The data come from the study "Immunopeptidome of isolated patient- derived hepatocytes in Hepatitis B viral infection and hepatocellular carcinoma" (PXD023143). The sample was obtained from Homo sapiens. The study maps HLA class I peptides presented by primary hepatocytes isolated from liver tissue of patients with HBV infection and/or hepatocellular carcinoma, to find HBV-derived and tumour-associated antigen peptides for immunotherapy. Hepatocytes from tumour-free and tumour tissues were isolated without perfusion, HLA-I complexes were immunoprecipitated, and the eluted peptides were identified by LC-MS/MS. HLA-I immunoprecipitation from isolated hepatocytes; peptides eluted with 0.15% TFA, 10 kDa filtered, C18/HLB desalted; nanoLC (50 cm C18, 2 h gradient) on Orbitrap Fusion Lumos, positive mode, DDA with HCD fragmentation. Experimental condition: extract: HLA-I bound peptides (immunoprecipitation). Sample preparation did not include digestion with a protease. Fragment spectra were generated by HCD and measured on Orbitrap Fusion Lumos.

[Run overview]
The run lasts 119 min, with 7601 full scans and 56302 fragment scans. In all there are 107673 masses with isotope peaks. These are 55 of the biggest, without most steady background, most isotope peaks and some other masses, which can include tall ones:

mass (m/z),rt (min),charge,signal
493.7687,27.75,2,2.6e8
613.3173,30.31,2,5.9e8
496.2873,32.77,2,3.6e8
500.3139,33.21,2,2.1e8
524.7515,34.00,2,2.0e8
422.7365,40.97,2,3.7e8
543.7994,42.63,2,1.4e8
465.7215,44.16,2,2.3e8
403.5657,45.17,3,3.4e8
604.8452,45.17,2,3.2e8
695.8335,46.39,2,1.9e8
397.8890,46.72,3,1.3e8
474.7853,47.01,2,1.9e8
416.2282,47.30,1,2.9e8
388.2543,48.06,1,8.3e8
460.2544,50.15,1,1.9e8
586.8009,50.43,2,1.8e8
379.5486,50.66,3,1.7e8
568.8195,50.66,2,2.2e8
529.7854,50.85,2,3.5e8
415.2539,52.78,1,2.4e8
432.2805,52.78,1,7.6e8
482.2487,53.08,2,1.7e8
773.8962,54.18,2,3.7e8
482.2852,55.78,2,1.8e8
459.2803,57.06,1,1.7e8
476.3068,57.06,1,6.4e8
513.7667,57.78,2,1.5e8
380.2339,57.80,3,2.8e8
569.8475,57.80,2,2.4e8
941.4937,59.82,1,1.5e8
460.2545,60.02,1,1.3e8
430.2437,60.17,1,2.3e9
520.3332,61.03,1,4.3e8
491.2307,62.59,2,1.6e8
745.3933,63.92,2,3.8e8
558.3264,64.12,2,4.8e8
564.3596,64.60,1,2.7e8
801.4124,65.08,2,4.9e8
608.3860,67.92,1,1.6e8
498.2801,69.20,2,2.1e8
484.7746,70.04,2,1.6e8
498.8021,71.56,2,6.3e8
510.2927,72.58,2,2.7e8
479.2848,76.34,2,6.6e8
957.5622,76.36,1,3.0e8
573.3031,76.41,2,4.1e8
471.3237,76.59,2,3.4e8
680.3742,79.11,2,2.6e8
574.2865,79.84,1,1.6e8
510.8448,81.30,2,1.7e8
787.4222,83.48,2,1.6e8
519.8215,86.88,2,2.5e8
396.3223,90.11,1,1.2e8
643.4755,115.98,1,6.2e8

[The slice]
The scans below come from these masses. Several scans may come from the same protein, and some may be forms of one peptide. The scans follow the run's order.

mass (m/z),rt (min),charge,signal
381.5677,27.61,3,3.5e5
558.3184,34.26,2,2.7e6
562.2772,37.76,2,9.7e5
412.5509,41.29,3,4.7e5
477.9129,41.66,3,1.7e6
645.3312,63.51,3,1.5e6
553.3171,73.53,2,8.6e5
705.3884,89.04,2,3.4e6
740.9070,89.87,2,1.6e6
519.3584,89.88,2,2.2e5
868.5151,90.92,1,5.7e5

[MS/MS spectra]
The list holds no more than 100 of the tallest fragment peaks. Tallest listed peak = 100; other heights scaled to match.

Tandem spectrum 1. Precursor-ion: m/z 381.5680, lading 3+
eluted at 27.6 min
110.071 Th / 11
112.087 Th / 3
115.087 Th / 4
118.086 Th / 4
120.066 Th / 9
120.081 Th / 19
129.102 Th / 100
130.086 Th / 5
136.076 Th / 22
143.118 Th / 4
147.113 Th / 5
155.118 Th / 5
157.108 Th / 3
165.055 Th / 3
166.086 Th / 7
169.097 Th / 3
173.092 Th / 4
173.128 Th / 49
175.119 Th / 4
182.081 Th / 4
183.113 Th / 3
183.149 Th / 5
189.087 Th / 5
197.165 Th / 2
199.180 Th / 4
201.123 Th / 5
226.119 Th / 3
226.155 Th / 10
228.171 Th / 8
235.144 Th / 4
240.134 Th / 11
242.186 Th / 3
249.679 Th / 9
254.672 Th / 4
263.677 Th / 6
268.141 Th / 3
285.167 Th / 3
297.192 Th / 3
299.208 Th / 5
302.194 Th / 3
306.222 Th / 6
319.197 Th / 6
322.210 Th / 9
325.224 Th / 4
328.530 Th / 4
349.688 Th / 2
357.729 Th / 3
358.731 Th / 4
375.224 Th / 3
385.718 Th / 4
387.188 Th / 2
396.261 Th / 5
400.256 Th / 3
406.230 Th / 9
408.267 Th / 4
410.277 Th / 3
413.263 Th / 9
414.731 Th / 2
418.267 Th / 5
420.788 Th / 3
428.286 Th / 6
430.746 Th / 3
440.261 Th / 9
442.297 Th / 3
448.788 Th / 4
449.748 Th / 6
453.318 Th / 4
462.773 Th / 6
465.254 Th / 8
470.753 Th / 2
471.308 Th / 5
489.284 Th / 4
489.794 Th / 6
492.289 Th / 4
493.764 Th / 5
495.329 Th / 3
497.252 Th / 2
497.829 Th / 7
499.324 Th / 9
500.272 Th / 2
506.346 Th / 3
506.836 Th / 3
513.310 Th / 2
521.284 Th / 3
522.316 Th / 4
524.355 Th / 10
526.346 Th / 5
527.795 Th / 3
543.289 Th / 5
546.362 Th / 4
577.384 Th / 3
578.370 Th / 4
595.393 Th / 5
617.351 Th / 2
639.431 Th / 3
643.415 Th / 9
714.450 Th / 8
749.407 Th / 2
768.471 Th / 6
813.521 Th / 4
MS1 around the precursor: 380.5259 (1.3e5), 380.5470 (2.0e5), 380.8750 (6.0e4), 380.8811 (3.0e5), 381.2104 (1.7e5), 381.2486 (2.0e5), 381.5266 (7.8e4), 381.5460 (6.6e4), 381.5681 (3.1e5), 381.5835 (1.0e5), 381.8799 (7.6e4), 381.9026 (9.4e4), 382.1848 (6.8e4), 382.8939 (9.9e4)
Peak assignments: 118.09 y1 +V; 375.22 y3 +KE; 617.35 y5 +IE; 285.17 b2 +RQ; 413.26 b3 +K; 526.35 b4 +L; 263.68 b4^2; 639.43 b5 +I; 768.47 b6 +E; 448.79 b7^2 +K; 513.31 b8^2 +E; 268.14 b2-NH3; 254.67 b4-H2O^2; 112.09 Imm-R-NH3
Plausible peptides:
* RQKLIEKEV, probability 0.90
Further peaks fit a co-eluting peptide: SLKVAPKVKAT, charge 3, m/z 381.25; its peaks: 120.07 y1; 201.12 b2; 319.20 y3; 418.27 y4; 428.29 b4; 499.32 b5; 546.36 y5; 643.42 y6; 714.45 y7; 813.52 y8

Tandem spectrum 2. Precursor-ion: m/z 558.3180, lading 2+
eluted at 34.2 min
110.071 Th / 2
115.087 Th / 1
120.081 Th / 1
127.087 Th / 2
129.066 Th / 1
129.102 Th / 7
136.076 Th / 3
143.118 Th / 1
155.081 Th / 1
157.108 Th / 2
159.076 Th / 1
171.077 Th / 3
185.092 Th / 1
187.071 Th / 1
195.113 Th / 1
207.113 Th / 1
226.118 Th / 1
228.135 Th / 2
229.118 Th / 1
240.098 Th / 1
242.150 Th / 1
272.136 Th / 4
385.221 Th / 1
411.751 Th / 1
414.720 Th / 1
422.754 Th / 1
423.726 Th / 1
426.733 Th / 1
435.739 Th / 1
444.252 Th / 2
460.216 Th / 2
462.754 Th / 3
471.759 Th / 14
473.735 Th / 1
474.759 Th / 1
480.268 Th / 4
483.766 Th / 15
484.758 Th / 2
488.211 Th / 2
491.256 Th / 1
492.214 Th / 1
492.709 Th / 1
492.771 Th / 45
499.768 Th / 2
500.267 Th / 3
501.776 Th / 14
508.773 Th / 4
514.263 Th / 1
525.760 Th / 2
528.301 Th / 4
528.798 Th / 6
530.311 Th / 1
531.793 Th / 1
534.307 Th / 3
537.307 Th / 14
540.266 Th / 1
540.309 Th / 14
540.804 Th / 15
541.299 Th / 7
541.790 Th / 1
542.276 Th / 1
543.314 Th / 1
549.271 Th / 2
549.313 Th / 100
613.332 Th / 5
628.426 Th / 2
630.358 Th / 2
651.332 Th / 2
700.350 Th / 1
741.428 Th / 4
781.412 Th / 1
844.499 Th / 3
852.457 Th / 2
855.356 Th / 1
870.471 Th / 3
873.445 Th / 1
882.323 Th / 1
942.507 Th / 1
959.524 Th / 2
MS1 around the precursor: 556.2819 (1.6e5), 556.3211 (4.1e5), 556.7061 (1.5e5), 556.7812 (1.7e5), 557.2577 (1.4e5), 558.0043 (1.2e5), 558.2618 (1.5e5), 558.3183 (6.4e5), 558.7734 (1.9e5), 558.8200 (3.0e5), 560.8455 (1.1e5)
Peak assignments: 628.43 y5; 844.50 y7 +SE; 422.75 y7^2; 959.52 y8 +D; 480.27 y8^2; 272.14 b2 +RD; 488.21 b4 +SE; 414.72 b7^2 +RAL; 492.77 b8^2 +R; 942.51 y8-NH3; 471.76 y8-NH3^2; 483.77 b8-H2O^2; 460.22 a4; 549.31 p-H2O^2
Plausible peptides:
* RDSERALRL, probability 0.98

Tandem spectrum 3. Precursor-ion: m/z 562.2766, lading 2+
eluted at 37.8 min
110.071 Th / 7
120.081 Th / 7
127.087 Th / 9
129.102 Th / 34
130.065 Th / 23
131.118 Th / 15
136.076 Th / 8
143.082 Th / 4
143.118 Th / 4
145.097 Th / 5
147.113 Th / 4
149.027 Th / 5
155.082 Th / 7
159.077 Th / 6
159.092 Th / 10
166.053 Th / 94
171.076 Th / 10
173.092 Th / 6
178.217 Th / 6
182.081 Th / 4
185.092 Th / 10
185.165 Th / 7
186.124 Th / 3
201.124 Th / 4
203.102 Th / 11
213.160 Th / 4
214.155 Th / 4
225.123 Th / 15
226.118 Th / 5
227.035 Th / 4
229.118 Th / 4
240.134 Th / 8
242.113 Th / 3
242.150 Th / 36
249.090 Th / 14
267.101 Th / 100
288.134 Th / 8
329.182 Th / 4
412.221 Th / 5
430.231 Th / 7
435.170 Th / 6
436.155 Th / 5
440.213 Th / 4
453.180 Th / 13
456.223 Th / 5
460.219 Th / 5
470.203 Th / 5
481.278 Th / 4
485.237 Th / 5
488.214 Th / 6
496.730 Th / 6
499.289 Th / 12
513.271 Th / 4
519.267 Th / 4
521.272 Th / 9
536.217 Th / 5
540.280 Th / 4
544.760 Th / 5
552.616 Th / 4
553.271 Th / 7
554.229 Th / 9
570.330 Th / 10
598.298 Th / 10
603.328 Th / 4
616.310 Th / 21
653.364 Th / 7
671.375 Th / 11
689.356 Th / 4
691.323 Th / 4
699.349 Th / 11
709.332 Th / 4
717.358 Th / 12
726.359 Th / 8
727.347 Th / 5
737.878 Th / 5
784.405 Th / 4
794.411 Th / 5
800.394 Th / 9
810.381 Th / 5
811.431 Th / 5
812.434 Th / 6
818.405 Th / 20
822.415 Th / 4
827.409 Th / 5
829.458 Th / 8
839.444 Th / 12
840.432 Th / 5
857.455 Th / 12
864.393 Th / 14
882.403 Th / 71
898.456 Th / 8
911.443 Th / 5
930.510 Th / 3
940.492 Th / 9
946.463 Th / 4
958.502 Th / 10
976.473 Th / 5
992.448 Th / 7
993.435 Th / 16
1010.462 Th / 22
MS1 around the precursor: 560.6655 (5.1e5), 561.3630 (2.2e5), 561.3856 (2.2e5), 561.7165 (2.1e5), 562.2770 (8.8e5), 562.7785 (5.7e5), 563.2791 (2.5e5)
Peak assignments: 166.05 y1 +M(ox); 267.10 y2 +T; 453.18 y3 +W; 554.23 y4 +T; 882.40 y7 +KEA; 1010.46 y8 +Q; 242.15 b2 +IQ; 499.29 b4 +KE; 570.33 b5 +A; 671.38 b6 +T; 857.46 b7 +W; 958.50 b8 +T; 203.10 y2-CH4SO; 249.09 y2-H2O; 435.17 y3-H2O; 536.22 y4-H2O; 818.41 y7-CH4SO; 864.39 y7-H2O; 946.46 y8-CH4SO; 992.45 y8-H2O; 993.44 y8-NH3; 496.73 y8-H2O^2; 225.12 b2-NH3; 481.28 b4-H2O; 653.36 b6-H2O; 839.44 b7-H2O; 840.43 b7-NH3; 940.49 b8-H2O; 214.16 a2; 829.46 a7; 930.51 a8; 553.27 p-H2O^2; 145.10 internal-AT-CO; 155.08 internal-AT-H2O; 173.09 internal-AT; 288.13 internal-TW; 329.18 internal-KEA; 430.23 internal-KEAT; 460.22 internal-ATWT; 488.21 internal-EATW; 159.09 Imm-W
Plausible peptides:
* IQKEATWTM(ox), probability 0.99

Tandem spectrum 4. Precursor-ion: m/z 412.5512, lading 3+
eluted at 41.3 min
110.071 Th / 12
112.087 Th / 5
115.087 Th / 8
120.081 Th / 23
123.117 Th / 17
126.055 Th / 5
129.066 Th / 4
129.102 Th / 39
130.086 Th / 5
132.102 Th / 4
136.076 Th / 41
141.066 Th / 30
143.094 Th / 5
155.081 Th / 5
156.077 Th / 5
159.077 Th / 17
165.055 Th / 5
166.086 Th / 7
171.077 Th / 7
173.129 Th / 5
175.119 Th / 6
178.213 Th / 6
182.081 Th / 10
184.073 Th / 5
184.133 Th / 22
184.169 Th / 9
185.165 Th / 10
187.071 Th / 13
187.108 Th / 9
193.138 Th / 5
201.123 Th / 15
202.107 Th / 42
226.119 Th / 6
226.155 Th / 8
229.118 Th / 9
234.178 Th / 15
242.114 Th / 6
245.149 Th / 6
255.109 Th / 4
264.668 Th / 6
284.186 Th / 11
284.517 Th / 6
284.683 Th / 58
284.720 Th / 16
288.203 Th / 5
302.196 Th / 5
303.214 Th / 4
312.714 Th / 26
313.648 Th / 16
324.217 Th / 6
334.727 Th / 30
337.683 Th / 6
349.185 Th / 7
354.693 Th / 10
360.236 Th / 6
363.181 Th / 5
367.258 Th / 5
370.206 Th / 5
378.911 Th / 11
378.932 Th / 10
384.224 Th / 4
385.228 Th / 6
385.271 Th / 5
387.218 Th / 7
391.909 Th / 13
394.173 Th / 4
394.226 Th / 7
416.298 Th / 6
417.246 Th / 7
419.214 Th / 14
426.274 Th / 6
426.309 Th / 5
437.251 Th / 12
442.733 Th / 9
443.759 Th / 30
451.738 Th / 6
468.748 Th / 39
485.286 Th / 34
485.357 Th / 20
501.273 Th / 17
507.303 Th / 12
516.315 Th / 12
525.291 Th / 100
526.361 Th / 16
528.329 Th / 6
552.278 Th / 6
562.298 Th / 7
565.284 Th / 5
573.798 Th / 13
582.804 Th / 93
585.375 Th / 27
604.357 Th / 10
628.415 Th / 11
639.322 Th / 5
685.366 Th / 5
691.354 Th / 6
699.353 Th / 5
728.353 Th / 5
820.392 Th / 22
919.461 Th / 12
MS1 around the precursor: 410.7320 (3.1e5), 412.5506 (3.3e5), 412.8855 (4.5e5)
Peak assignments: 182.08 y1 +Y; 437.25 y3 +RV; 552.28 y4 +D; 354.69 y5^2 +R; 419.21 y6^2 +E; 468.75 y7^2 +V; 525.29 y8^2 +L; 582.80 y9^2 +D; 187.07 b2 +AD; 691.35 y5-NH3; 820.39 y6-NH3; 919.46 y7-NH3; 573.80 y9-H2O^2; 159.08 a2; 112.09 Imm-R-NH3; 136.08 Imm-Y
Plausible peptides:
* ADLVERDRVY, probability 0.99

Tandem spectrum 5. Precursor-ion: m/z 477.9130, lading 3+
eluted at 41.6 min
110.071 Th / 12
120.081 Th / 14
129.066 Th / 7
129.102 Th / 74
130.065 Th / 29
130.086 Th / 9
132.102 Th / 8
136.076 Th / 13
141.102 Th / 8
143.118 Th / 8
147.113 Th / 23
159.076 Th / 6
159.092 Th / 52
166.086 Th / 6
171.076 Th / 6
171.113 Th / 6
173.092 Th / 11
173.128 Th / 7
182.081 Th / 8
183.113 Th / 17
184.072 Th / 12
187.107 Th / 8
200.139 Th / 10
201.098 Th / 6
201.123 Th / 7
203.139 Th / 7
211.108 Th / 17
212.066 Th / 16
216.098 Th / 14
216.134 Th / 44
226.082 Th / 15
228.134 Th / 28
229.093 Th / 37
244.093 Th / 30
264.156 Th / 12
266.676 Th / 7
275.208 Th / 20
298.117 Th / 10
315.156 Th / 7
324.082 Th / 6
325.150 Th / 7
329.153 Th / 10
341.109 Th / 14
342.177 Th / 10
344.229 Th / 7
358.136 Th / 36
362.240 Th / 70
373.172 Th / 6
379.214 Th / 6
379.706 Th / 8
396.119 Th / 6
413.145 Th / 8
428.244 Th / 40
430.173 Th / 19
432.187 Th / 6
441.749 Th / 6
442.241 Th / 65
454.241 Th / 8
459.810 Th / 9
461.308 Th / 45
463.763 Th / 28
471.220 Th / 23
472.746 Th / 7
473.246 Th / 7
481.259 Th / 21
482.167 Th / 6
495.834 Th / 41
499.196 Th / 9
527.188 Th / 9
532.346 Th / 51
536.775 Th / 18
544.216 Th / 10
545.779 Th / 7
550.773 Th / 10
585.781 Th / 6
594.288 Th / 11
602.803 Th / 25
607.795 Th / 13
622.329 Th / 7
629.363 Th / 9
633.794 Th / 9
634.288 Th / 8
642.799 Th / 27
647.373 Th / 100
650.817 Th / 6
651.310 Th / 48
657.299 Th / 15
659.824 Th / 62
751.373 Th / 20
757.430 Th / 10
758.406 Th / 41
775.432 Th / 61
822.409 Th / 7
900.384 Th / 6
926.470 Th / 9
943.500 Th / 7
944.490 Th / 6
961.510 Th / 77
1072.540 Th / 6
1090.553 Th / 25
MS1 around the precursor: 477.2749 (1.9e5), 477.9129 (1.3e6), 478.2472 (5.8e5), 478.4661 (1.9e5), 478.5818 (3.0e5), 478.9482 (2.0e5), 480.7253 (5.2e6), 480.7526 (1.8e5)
Peak assignments: 147.11 y1 +K; 275.21 y2 +K; 362.24 y3 +S; 461.31 y4 +V; 532.35 y5 +A; 266.68 y5^2; 647.37 y6 +D; 775.43 y7 +Q; 961.51 y8 +W; 481.26 y8^2; 1090.55 y9 +E; 545.78 y9^2; 602.80 y10^2 +N; 659.82 y11^2 +N; 228.13 b2 +IN; 342.18 b3 +N; 471.22 b4 +E; 657.30 b5 +W; 900.38 b7 +QD; 129.10 y1-H2O; 130.09 y1-NH3; 344.23 y3-H2O; 629.36 y6-H2O; 758.41 y7-NH3; 379.21 y7-H2O^2; 379.71 y7-NH3^2; 943.50 y8-H2O; 944.49 y8-NH3; 472.75 y8-NH3^2; 1072.54 y9-H2O; 536.78 y9-H2O^2; 594.29 y10-NH3^2; 650.82 y11-H2O^2; 651.31 y11-NH3^2; 211.11 b2-NH3; 325.15 b3-NH3; 200.14 a2; 143.12 internal-AV-CO; 171.11 internal-AV; 187.11 internal-VS; 201.10 internal-NN-CO; 216.10 internal-NE-CO; 216.13 internal-SK; 226.08 internal-NE-H2O; 229.09 internal-NN; 244.09 internal-NE; 358.14 internal-NNE; 373.17 internal-DAVS; 430.17 internal-NEW; 544.22 internal-NNEW; 159.09 Imm-W; 473.25 y8-NH3^2 isotope
Plausible peptides:
* INNEWQDAVSKK, probability 0.99

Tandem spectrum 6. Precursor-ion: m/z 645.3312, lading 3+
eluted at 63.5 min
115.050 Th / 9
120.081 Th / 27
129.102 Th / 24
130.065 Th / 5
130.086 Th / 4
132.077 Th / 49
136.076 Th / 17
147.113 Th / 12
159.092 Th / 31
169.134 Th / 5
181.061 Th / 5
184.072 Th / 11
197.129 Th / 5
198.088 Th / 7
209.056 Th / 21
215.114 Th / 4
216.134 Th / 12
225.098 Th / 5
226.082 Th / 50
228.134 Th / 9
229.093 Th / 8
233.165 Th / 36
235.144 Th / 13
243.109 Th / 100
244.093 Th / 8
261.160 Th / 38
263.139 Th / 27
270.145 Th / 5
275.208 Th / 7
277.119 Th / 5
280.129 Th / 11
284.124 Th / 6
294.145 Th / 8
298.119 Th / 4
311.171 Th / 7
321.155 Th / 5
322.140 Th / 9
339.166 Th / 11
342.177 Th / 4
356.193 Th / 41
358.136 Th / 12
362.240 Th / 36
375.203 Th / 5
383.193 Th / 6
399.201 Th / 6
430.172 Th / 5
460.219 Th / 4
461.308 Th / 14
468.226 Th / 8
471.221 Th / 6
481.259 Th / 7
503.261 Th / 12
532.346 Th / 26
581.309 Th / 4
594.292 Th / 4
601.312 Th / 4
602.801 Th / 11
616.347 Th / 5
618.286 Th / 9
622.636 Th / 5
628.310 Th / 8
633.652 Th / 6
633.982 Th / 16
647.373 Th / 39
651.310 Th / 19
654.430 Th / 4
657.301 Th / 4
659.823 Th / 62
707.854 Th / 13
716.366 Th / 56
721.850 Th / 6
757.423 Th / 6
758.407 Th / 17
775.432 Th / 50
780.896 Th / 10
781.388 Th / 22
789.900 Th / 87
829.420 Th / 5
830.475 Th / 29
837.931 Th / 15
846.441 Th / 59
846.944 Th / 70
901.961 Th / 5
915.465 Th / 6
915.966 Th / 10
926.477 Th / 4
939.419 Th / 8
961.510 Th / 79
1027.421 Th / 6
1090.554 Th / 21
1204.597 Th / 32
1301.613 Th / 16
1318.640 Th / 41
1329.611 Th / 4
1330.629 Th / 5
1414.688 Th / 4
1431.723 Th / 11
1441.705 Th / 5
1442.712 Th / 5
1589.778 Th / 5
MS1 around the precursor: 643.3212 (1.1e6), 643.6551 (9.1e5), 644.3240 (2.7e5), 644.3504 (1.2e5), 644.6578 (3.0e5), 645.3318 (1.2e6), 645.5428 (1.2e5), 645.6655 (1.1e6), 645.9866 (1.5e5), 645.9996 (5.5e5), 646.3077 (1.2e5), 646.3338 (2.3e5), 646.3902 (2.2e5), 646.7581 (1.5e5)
Against scan 5, this peptide measures about 502.25 Da heavier. Shared peaks include that scan's y5, y6, y7, y8, y8^2, y9, y10^2 and y11^2.
Peak assignments: 147.11 y1 +K; 275.21 y2 +K; 362.24 y3 +S; 461.31 y4 +V; 532.35 y5 +A; 647.37 y6 +D; 775.43 y7 +Q; 961.51 y8 +W; 481.26 y8^2; 1090.55 y9 +E; 1204.60 y10 +N; 602.80 y10^2; 1318.64 y11 +N; 659.82 y11^2; 1431.72 y12 +I; 716.37 y12^2; 789.90 y13^2 +F; 846.44 y14^2 +L; 243.11 b2 +NQ; 356.19 b3 +L; 503.26 b4 +F; 616.35 b5 +I; 129.10 y1-H2O; 130.09 y1-NH3; 757.42 y7-H2O; 758.41 y7-NH3; 594.29 y10-NH3^2; 1301.61 y11-NH3; 651.31 y11-NH3^2; 1414.69 y12-NH3; 707.85 y12-NH3^2; 780.90 y13-H2O^2; 781.39 y13-NH3^2; 837.93 y14-NH3^2; 901.96 y15-NH3^2; 225.10 b2-H2O; 226.08 b2-NH3; 339.17 b3-NH3; 215.11 a2; 216.13 internal-SK; 228.13 internal-IN; 229.09 internal-NN; 233.17 internal-LF-CO; 244.09 internal-NE; 261.16 internal-LF; 342.18 internal-INN; 358.14 internal-NNE; 375.20 internal-FIN; 430.17 internal-NEW; 471.22 internal-INNE; 120.08 Imm-F; 159.09 Imm-W; 846.94 y14^2 isotope
Plausible peptides:
* NQLFINNEWQDAVSKK, probability 0.99

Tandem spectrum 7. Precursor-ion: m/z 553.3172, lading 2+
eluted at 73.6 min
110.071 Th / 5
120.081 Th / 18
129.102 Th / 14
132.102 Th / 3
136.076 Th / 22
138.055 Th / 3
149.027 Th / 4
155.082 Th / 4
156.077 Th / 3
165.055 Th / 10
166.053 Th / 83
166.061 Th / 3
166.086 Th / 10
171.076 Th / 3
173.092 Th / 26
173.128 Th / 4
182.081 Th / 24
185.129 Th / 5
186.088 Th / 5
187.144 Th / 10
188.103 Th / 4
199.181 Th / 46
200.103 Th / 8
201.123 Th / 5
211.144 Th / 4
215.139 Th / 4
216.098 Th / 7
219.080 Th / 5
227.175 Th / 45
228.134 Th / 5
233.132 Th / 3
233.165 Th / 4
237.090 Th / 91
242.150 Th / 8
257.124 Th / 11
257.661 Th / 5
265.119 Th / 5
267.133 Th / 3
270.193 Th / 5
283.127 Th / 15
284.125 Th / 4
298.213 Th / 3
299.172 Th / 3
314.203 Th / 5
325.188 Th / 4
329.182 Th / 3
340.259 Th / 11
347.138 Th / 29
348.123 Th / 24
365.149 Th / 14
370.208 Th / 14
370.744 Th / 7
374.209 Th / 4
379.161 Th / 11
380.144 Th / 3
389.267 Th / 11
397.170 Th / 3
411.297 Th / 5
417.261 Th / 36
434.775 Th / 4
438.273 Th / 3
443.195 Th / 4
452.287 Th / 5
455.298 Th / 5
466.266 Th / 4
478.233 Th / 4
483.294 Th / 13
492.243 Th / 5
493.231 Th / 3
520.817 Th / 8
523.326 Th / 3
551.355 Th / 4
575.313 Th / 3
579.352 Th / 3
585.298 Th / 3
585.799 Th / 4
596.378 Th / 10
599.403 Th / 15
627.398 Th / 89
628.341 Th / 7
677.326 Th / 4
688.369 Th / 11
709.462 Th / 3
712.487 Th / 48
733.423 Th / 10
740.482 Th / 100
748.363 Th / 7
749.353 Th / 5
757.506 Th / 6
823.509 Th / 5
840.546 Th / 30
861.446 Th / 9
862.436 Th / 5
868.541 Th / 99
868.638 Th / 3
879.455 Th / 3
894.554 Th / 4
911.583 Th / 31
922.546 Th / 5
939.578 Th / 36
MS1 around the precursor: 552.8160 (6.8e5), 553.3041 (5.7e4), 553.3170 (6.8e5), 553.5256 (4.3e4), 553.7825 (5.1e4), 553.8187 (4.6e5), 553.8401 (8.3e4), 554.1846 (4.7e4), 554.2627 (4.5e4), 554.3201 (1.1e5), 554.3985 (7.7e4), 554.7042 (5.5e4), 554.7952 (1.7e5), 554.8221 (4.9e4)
Peak assignments: 182.08 y1 +Y; 283.13 y2 +T; 397.17 y3 +N; 879.46 y8; 227.18 b2 +LL; 340.26 b3 +I; 411.30 b4 +A; 596.38 b6 +GQ; 709.46 b7 +I; 823.51 b8 +N; 265.12 y2-H2O; 379.16 y3-H2O; 380.14 y3-NH3; 492.24 y4-H2O; 493.23 y4-NH3; 677.33 y6-H2O; 748.36 y7-H2O; 749.35 y7-NH3; 861.45 y8-H2O; 862.44 y8-NH3; 579.35 b6-NH3; 199.18 a2; 136.08 Imm-Y
Plausible peptides:
* LLIAGQINTY, probability 0.99
Further peaks fit a co-eluting peptide: RLFPLIQAM(ox), charge 2, m/z 552.82; its peaks: 166.05 y1; 237.09 y2; 270.19 b2; 365.15 y3; 417.26 b3; 478.23 y4; 627.40 b5; 688.37 y6; 740.48 b6; 868.54 b7; 939.58 b8

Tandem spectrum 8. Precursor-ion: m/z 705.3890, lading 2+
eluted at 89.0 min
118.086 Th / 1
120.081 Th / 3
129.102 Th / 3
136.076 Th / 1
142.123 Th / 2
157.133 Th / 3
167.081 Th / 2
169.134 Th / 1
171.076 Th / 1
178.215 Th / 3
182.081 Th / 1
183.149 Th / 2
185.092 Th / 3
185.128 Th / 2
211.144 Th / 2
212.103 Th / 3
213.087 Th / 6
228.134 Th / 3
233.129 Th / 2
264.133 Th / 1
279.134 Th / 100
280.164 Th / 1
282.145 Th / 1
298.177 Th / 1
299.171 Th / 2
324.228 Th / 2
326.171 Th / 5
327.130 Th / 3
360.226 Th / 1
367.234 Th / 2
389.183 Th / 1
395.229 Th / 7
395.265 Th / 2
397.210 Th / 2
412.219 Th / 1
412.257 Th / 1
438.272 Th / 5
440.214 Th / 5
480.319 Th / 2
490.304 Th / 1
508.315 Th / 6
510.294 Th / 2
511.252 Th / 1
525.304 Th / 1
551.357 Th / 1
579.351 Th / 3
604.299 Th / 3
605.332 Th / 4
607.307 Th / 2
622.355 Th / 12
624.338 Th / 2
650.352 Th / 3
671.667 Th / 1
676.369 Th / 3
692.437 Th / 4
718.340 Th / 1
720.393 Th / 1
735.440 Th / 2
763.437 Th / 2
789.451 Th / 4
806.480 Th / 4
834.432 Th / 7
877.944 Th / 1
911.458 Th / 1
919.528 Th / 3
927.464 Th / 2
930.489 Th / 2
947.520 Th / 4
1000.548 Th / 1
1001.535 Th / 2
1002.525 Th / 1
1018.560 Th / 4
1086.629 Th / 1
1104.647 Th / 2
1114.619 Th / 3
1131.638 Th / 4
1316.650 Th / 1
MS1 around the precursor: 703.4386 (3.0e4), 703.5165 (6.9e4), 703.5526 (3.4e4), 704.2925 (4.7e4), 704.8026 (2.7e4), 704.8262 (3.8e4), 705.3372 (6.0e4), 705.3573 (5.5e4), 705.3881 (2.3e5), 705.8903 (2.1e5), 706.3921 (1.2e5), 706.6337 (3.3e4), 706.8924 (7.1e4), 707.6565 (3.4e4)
Peak assignments: 182.08 y1 +Y; 279.13 y2 +P; 604.30 y5 +PDI; 718.34 y6 +N; 185.13 b2 +AL; 579.35 b6; 692.44 b7 +L; 806.48 b8 +N; 1018.56 b10 +PD; 1131.64 b11 +I; 789.45 b8-NH3; 1000.55 b10-H2O; 1001.54 b10-NH3; 1114.62 b11-NH3; 157.13 a2; 551.36 a6; 167.08 internal-PS-H2O; 183.15 internal-LP-CO; 185.09 internal-PS; 211.14 internal-LP; 212.10 internal-NP; 213.09 internal-PD; 228.13 internal-LN; 264.13 internal-PSP-H2O; 280.16 internal-LPS-H2O; 282.15 internal-PSP; 298.18 internal-LPS; 324.23 internal-PIL; 326.17 internal-PDI; 327.13 internal-NPD; 395.23 internal-LPSP; 438.27 internal-PILN; 440.21 internal-LNPD; 508.32 internal-PSPIL; 622.36 internal-PSPILN; 650.35 internal-PILNPD; 136.08 Imm-Y
Plausible peptides:
* ALPSPILNPDIPY, probability 0.99

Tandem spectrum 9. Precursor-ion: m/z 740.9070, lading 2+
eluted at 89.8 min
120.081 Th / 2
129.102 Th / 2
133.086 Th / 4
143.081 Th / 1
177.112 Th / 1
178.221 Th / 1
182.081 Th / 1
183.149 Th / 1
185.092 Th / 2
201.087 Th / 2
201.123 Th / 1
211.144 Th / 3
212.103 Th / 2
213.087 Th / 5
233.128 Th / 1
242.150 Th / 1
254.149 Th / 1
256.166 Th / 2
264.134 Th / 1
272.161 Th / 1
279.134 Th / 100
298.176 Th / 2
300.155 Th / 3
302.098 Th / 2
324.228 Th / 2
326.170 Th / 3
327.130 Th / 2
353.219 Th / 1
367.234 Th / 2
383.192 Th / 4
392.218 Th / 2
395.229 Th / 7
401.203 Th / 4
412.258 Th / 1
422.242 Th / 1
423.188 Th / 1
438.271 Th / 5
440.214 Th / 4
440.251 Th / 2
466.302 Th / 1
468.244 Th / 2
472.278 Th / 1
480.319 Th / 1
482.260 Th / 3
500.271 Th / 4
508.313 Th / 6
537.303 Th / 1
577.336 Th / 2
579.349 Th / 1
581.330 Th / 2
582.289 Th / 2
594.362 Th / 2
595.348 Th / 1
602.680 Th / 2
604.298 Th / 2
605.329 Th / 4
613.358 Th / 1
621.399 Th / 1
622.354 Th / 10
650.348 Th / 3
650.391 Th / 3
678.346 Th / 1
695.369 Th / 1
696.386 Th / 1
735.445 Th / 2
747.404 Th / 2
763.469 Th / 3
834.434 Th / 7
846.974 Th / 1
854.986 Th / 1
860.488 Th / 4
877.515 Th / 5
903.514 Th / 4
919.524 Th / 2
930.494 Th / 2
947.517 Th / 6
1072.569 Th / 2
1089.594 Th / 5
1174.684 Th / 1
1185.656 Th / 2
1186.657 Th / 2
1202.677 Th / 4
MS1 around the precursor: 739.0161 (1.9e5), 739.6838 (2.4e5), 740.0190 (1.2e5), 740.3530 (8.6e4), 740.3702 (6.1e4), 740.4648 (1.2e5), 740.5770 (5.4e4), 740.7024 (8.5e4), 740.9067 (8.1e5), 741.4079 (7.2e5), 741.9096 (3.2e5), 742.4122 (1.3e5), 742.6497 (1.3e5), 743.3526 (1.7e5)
Relative to scan 8, this peptide measures about 71.04 Da heavier. The peaks in common include that scan's y1, y2 and y5. Shifted by that mass: scan 8's b2 to 256.17 (b3 here), b6 to 650.39 (b7 here), b7 to 763.47 (b8 here), b8 to 877.52 (b9 here), b10 to 1089.59 (b11 here).
Peak assignments: 182.08 y1 +Y; 279.13 y2 +P; 392.22 y3 +I; 604.30 y5 +PD; 143.08 b2 +AA; 256.17 b3 +L; 353.22 b4 +P; 440.25 b5 +S; 537.30 b6 +P; 650.39 b7 +I; 763.47 b8 +L; 877.52 b9 +N; 1089.59 b11 +PD; 1202.68 b12 +I; 422.24 b5-H2O; 860.49 b9-NH3; 1072.57 b11-NH3; 1185.66 b12-NH3; 412.26 a5; 1174.68 a12; 183.15 internal-LP-CO; 185.09 internal-PS; 211.14 internal-LP; 212.10 internal-NP; 213.09 internal-PD; 298.18 internal-LPS; 324.23 internal-PIL; 326.17 internal-PDI; 327.13 internal-NPD; 395.23 internal-LPSP; 438.27 internal-PILN; 440.21 internal-LNPD; 508.31 internal-PSPIL; 622.35 internal-PSPILN; 650.35 internal-PILNPD; 1186.66 b12-NH3 isotope
Plausible peptides:
* AALPSPILNPDIPY, probability 0.99

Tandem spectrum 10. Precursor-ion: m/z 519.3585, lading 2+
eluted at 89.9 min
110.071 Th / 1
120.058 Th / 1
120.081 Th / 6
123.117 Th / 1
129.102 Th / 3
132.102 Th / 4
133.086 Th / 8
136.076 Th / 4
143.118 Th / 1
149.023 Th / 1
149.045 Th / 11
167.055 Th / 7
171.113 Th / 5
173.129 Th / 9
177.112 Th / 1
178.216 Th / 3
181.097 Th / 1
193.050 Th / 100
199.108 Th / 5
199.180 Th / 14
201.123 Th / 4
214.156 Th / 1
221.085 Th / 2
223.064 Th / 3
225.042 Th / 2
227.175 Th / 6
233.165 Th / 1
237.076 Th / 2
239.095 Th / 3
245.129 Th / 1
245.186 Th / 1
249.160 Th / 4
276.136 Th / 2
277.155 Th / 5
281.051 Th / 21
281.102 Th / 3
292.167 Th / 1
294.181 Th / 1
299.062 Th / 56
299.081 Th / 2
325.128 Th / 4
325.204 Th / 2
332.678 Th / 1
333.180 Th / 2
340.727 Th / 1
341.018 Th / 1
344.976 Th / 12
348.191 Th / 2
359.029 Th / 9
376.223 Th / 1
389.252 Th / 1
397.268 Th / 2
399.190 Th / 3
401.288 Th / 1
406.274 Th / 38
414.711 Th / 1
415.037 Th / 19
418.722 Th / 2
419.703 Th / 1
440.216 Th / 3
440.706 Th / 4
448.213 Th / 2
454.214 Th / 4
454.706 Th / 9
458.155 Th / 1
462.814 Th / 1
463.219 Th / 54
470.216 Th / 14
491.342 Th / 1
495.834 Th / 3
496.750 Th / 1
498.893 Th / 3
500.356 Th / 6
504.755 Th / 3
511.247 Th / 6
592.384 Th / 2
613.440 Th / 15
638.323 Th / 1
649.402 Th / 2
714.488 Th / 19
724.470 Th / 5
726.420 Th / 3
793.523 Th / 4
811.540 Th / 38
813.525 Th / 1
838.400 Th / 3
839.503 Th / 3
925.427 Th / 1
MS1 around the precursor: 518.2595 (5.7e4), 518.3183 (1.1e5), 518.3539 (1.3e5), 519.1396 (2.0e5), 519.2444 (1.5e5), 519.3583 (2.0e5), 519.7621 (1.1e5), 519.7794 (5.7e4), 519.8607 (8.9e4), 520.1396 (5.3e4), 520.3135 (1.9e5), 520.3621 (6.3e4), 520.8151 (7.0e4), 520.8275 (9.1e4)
Peak assignments: 132.10 y1 +L; 245.19 y2 +L; 401.29 y3 +R; 500.36 y4 +V; 613.44 y5 +L; 714.49 y6 +T; 811.54 y7 +P; 406.27 y7^2; 462.81 y8^2 +L; 227.18 b2 +IL; 793.52 b7; 397.27 b7^2; 199.18 a2
Plausible peptides:
* ILPTLVRLL, probability 0.99

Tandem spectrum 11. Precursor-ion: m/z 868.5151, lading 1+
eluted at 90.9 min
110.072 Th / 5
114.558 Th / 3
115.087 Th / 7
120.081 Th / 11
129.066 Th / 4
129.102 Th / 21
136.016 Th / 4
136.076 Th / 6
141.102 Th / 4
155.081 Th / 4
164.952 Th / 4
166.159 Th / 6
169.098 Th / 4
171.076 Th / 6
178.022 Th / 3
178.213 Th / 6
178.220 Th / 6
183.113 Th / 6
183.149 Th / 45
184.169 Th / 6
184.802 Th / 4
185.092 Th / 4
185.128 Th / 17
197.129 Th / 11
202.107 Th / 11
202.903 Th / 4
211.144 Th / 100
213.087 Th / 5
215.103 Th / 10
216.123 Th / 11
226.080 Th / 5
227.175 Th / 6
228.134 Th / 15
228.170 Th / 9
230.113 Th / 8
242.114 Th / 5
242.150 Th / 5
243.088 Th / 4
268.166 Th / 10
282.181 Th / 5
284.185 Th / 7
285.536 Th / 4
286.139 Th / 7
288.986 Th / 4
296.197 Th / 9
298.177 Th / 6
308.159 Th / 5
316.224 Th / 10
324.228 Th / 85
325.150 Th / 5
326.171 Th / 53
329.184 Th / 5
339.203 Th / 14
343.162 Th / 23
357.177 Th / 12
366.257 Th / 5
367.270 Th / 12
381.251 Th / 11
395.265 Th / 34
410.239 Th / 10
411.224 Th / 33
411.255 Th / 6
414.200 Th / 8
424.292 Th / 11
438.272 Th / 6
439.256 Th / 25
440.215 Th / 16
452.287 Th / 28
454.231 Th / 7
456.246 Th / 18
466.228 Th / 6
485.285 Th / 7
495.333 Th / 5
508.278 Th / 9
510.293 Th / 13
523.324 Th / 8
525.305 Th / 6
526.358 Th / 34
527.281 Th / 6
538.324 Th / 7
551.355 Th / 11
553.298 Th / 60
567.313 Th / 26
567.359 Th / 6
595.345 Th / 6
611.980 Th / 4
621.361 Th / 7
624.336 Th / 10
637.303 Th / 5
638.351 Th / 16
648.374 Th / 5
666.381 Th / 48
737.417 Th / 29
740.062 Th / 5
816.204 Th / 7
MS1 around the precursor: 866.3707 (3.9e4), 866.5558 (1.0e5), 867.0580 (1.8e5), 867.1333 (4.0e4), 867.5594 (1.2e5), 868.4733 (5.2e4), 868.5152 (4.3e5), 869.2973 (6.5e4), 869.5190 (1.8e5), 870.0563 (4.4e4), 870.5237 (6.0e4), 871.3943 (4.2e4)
Peak assignments: 316.22 y3 +LAL; 526.36 y5 +PL; 129.07 b2 +GA; 228.13 b3 +V; 343.16 b4 +D; 440.22 b5 +P; 553.30 b6 +L; 666.38 b7 +L; 737.42 b8 +A; 185.13 y2-H2O; 325.15 b4-H2O; 648.37 b7-H2O; 525.31 a6; 286.14 internal-AVD; 324.23 internal-PLL; 326.17 internal-DPL; 395.27 internal-PLLA; 439.26 internal-DPLL
Plausible peptides:
* GAVDPLLAL, probability 0.90

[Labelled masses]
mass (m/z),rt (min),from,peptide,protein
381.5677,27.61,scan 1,RQKLIEKEV,PHLDB2
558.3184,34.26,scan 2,RDSERALRL,PHLDB2
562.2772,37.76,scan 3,IQKEATWTM(ox),KPNA2
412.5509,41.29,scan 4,ADLVERDRVY,ALDH1B1
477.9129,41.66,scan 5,INNEWQDAVSKK,ALDH1B1
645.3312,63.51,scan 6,NQLFINNEWQDAVSKK,ALDH1B1
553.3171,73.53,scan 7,LLIAGQINTY,EIF3H
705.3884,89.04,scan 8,ALPSPILNPDIPY,ALDH1B1
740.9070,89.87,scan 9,AALPSPILNPDIPY,ALDH1B1
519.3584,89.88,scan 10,ILPTLVRLL,KPNA2
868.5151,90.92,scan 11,GAVDPLLAL,KPNA2

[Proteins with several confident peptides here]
- Scans 1 and 2: 2 peptides of Pleckstrin homology-like domain family B member 2 (PHLDB2, Q86SQ0). These scans cover residues 134-142 and 1088-1096 of its 1253 residues.
- Scans 3, 10 and 11: 3 peptides of Importin subunit alpha-1 (KPNA2, P52292). These scans cover residues 204-212, 252-260 and 351-359 of its 529 residues.
- Scans 4, 5, 6, 8 and 9: 5 peptides of Aldehyde dehydrogenase X, mitochondrial (ALDH1B1, P30837). These scans cover residues 23-52 and 109-118 of its 517 residues.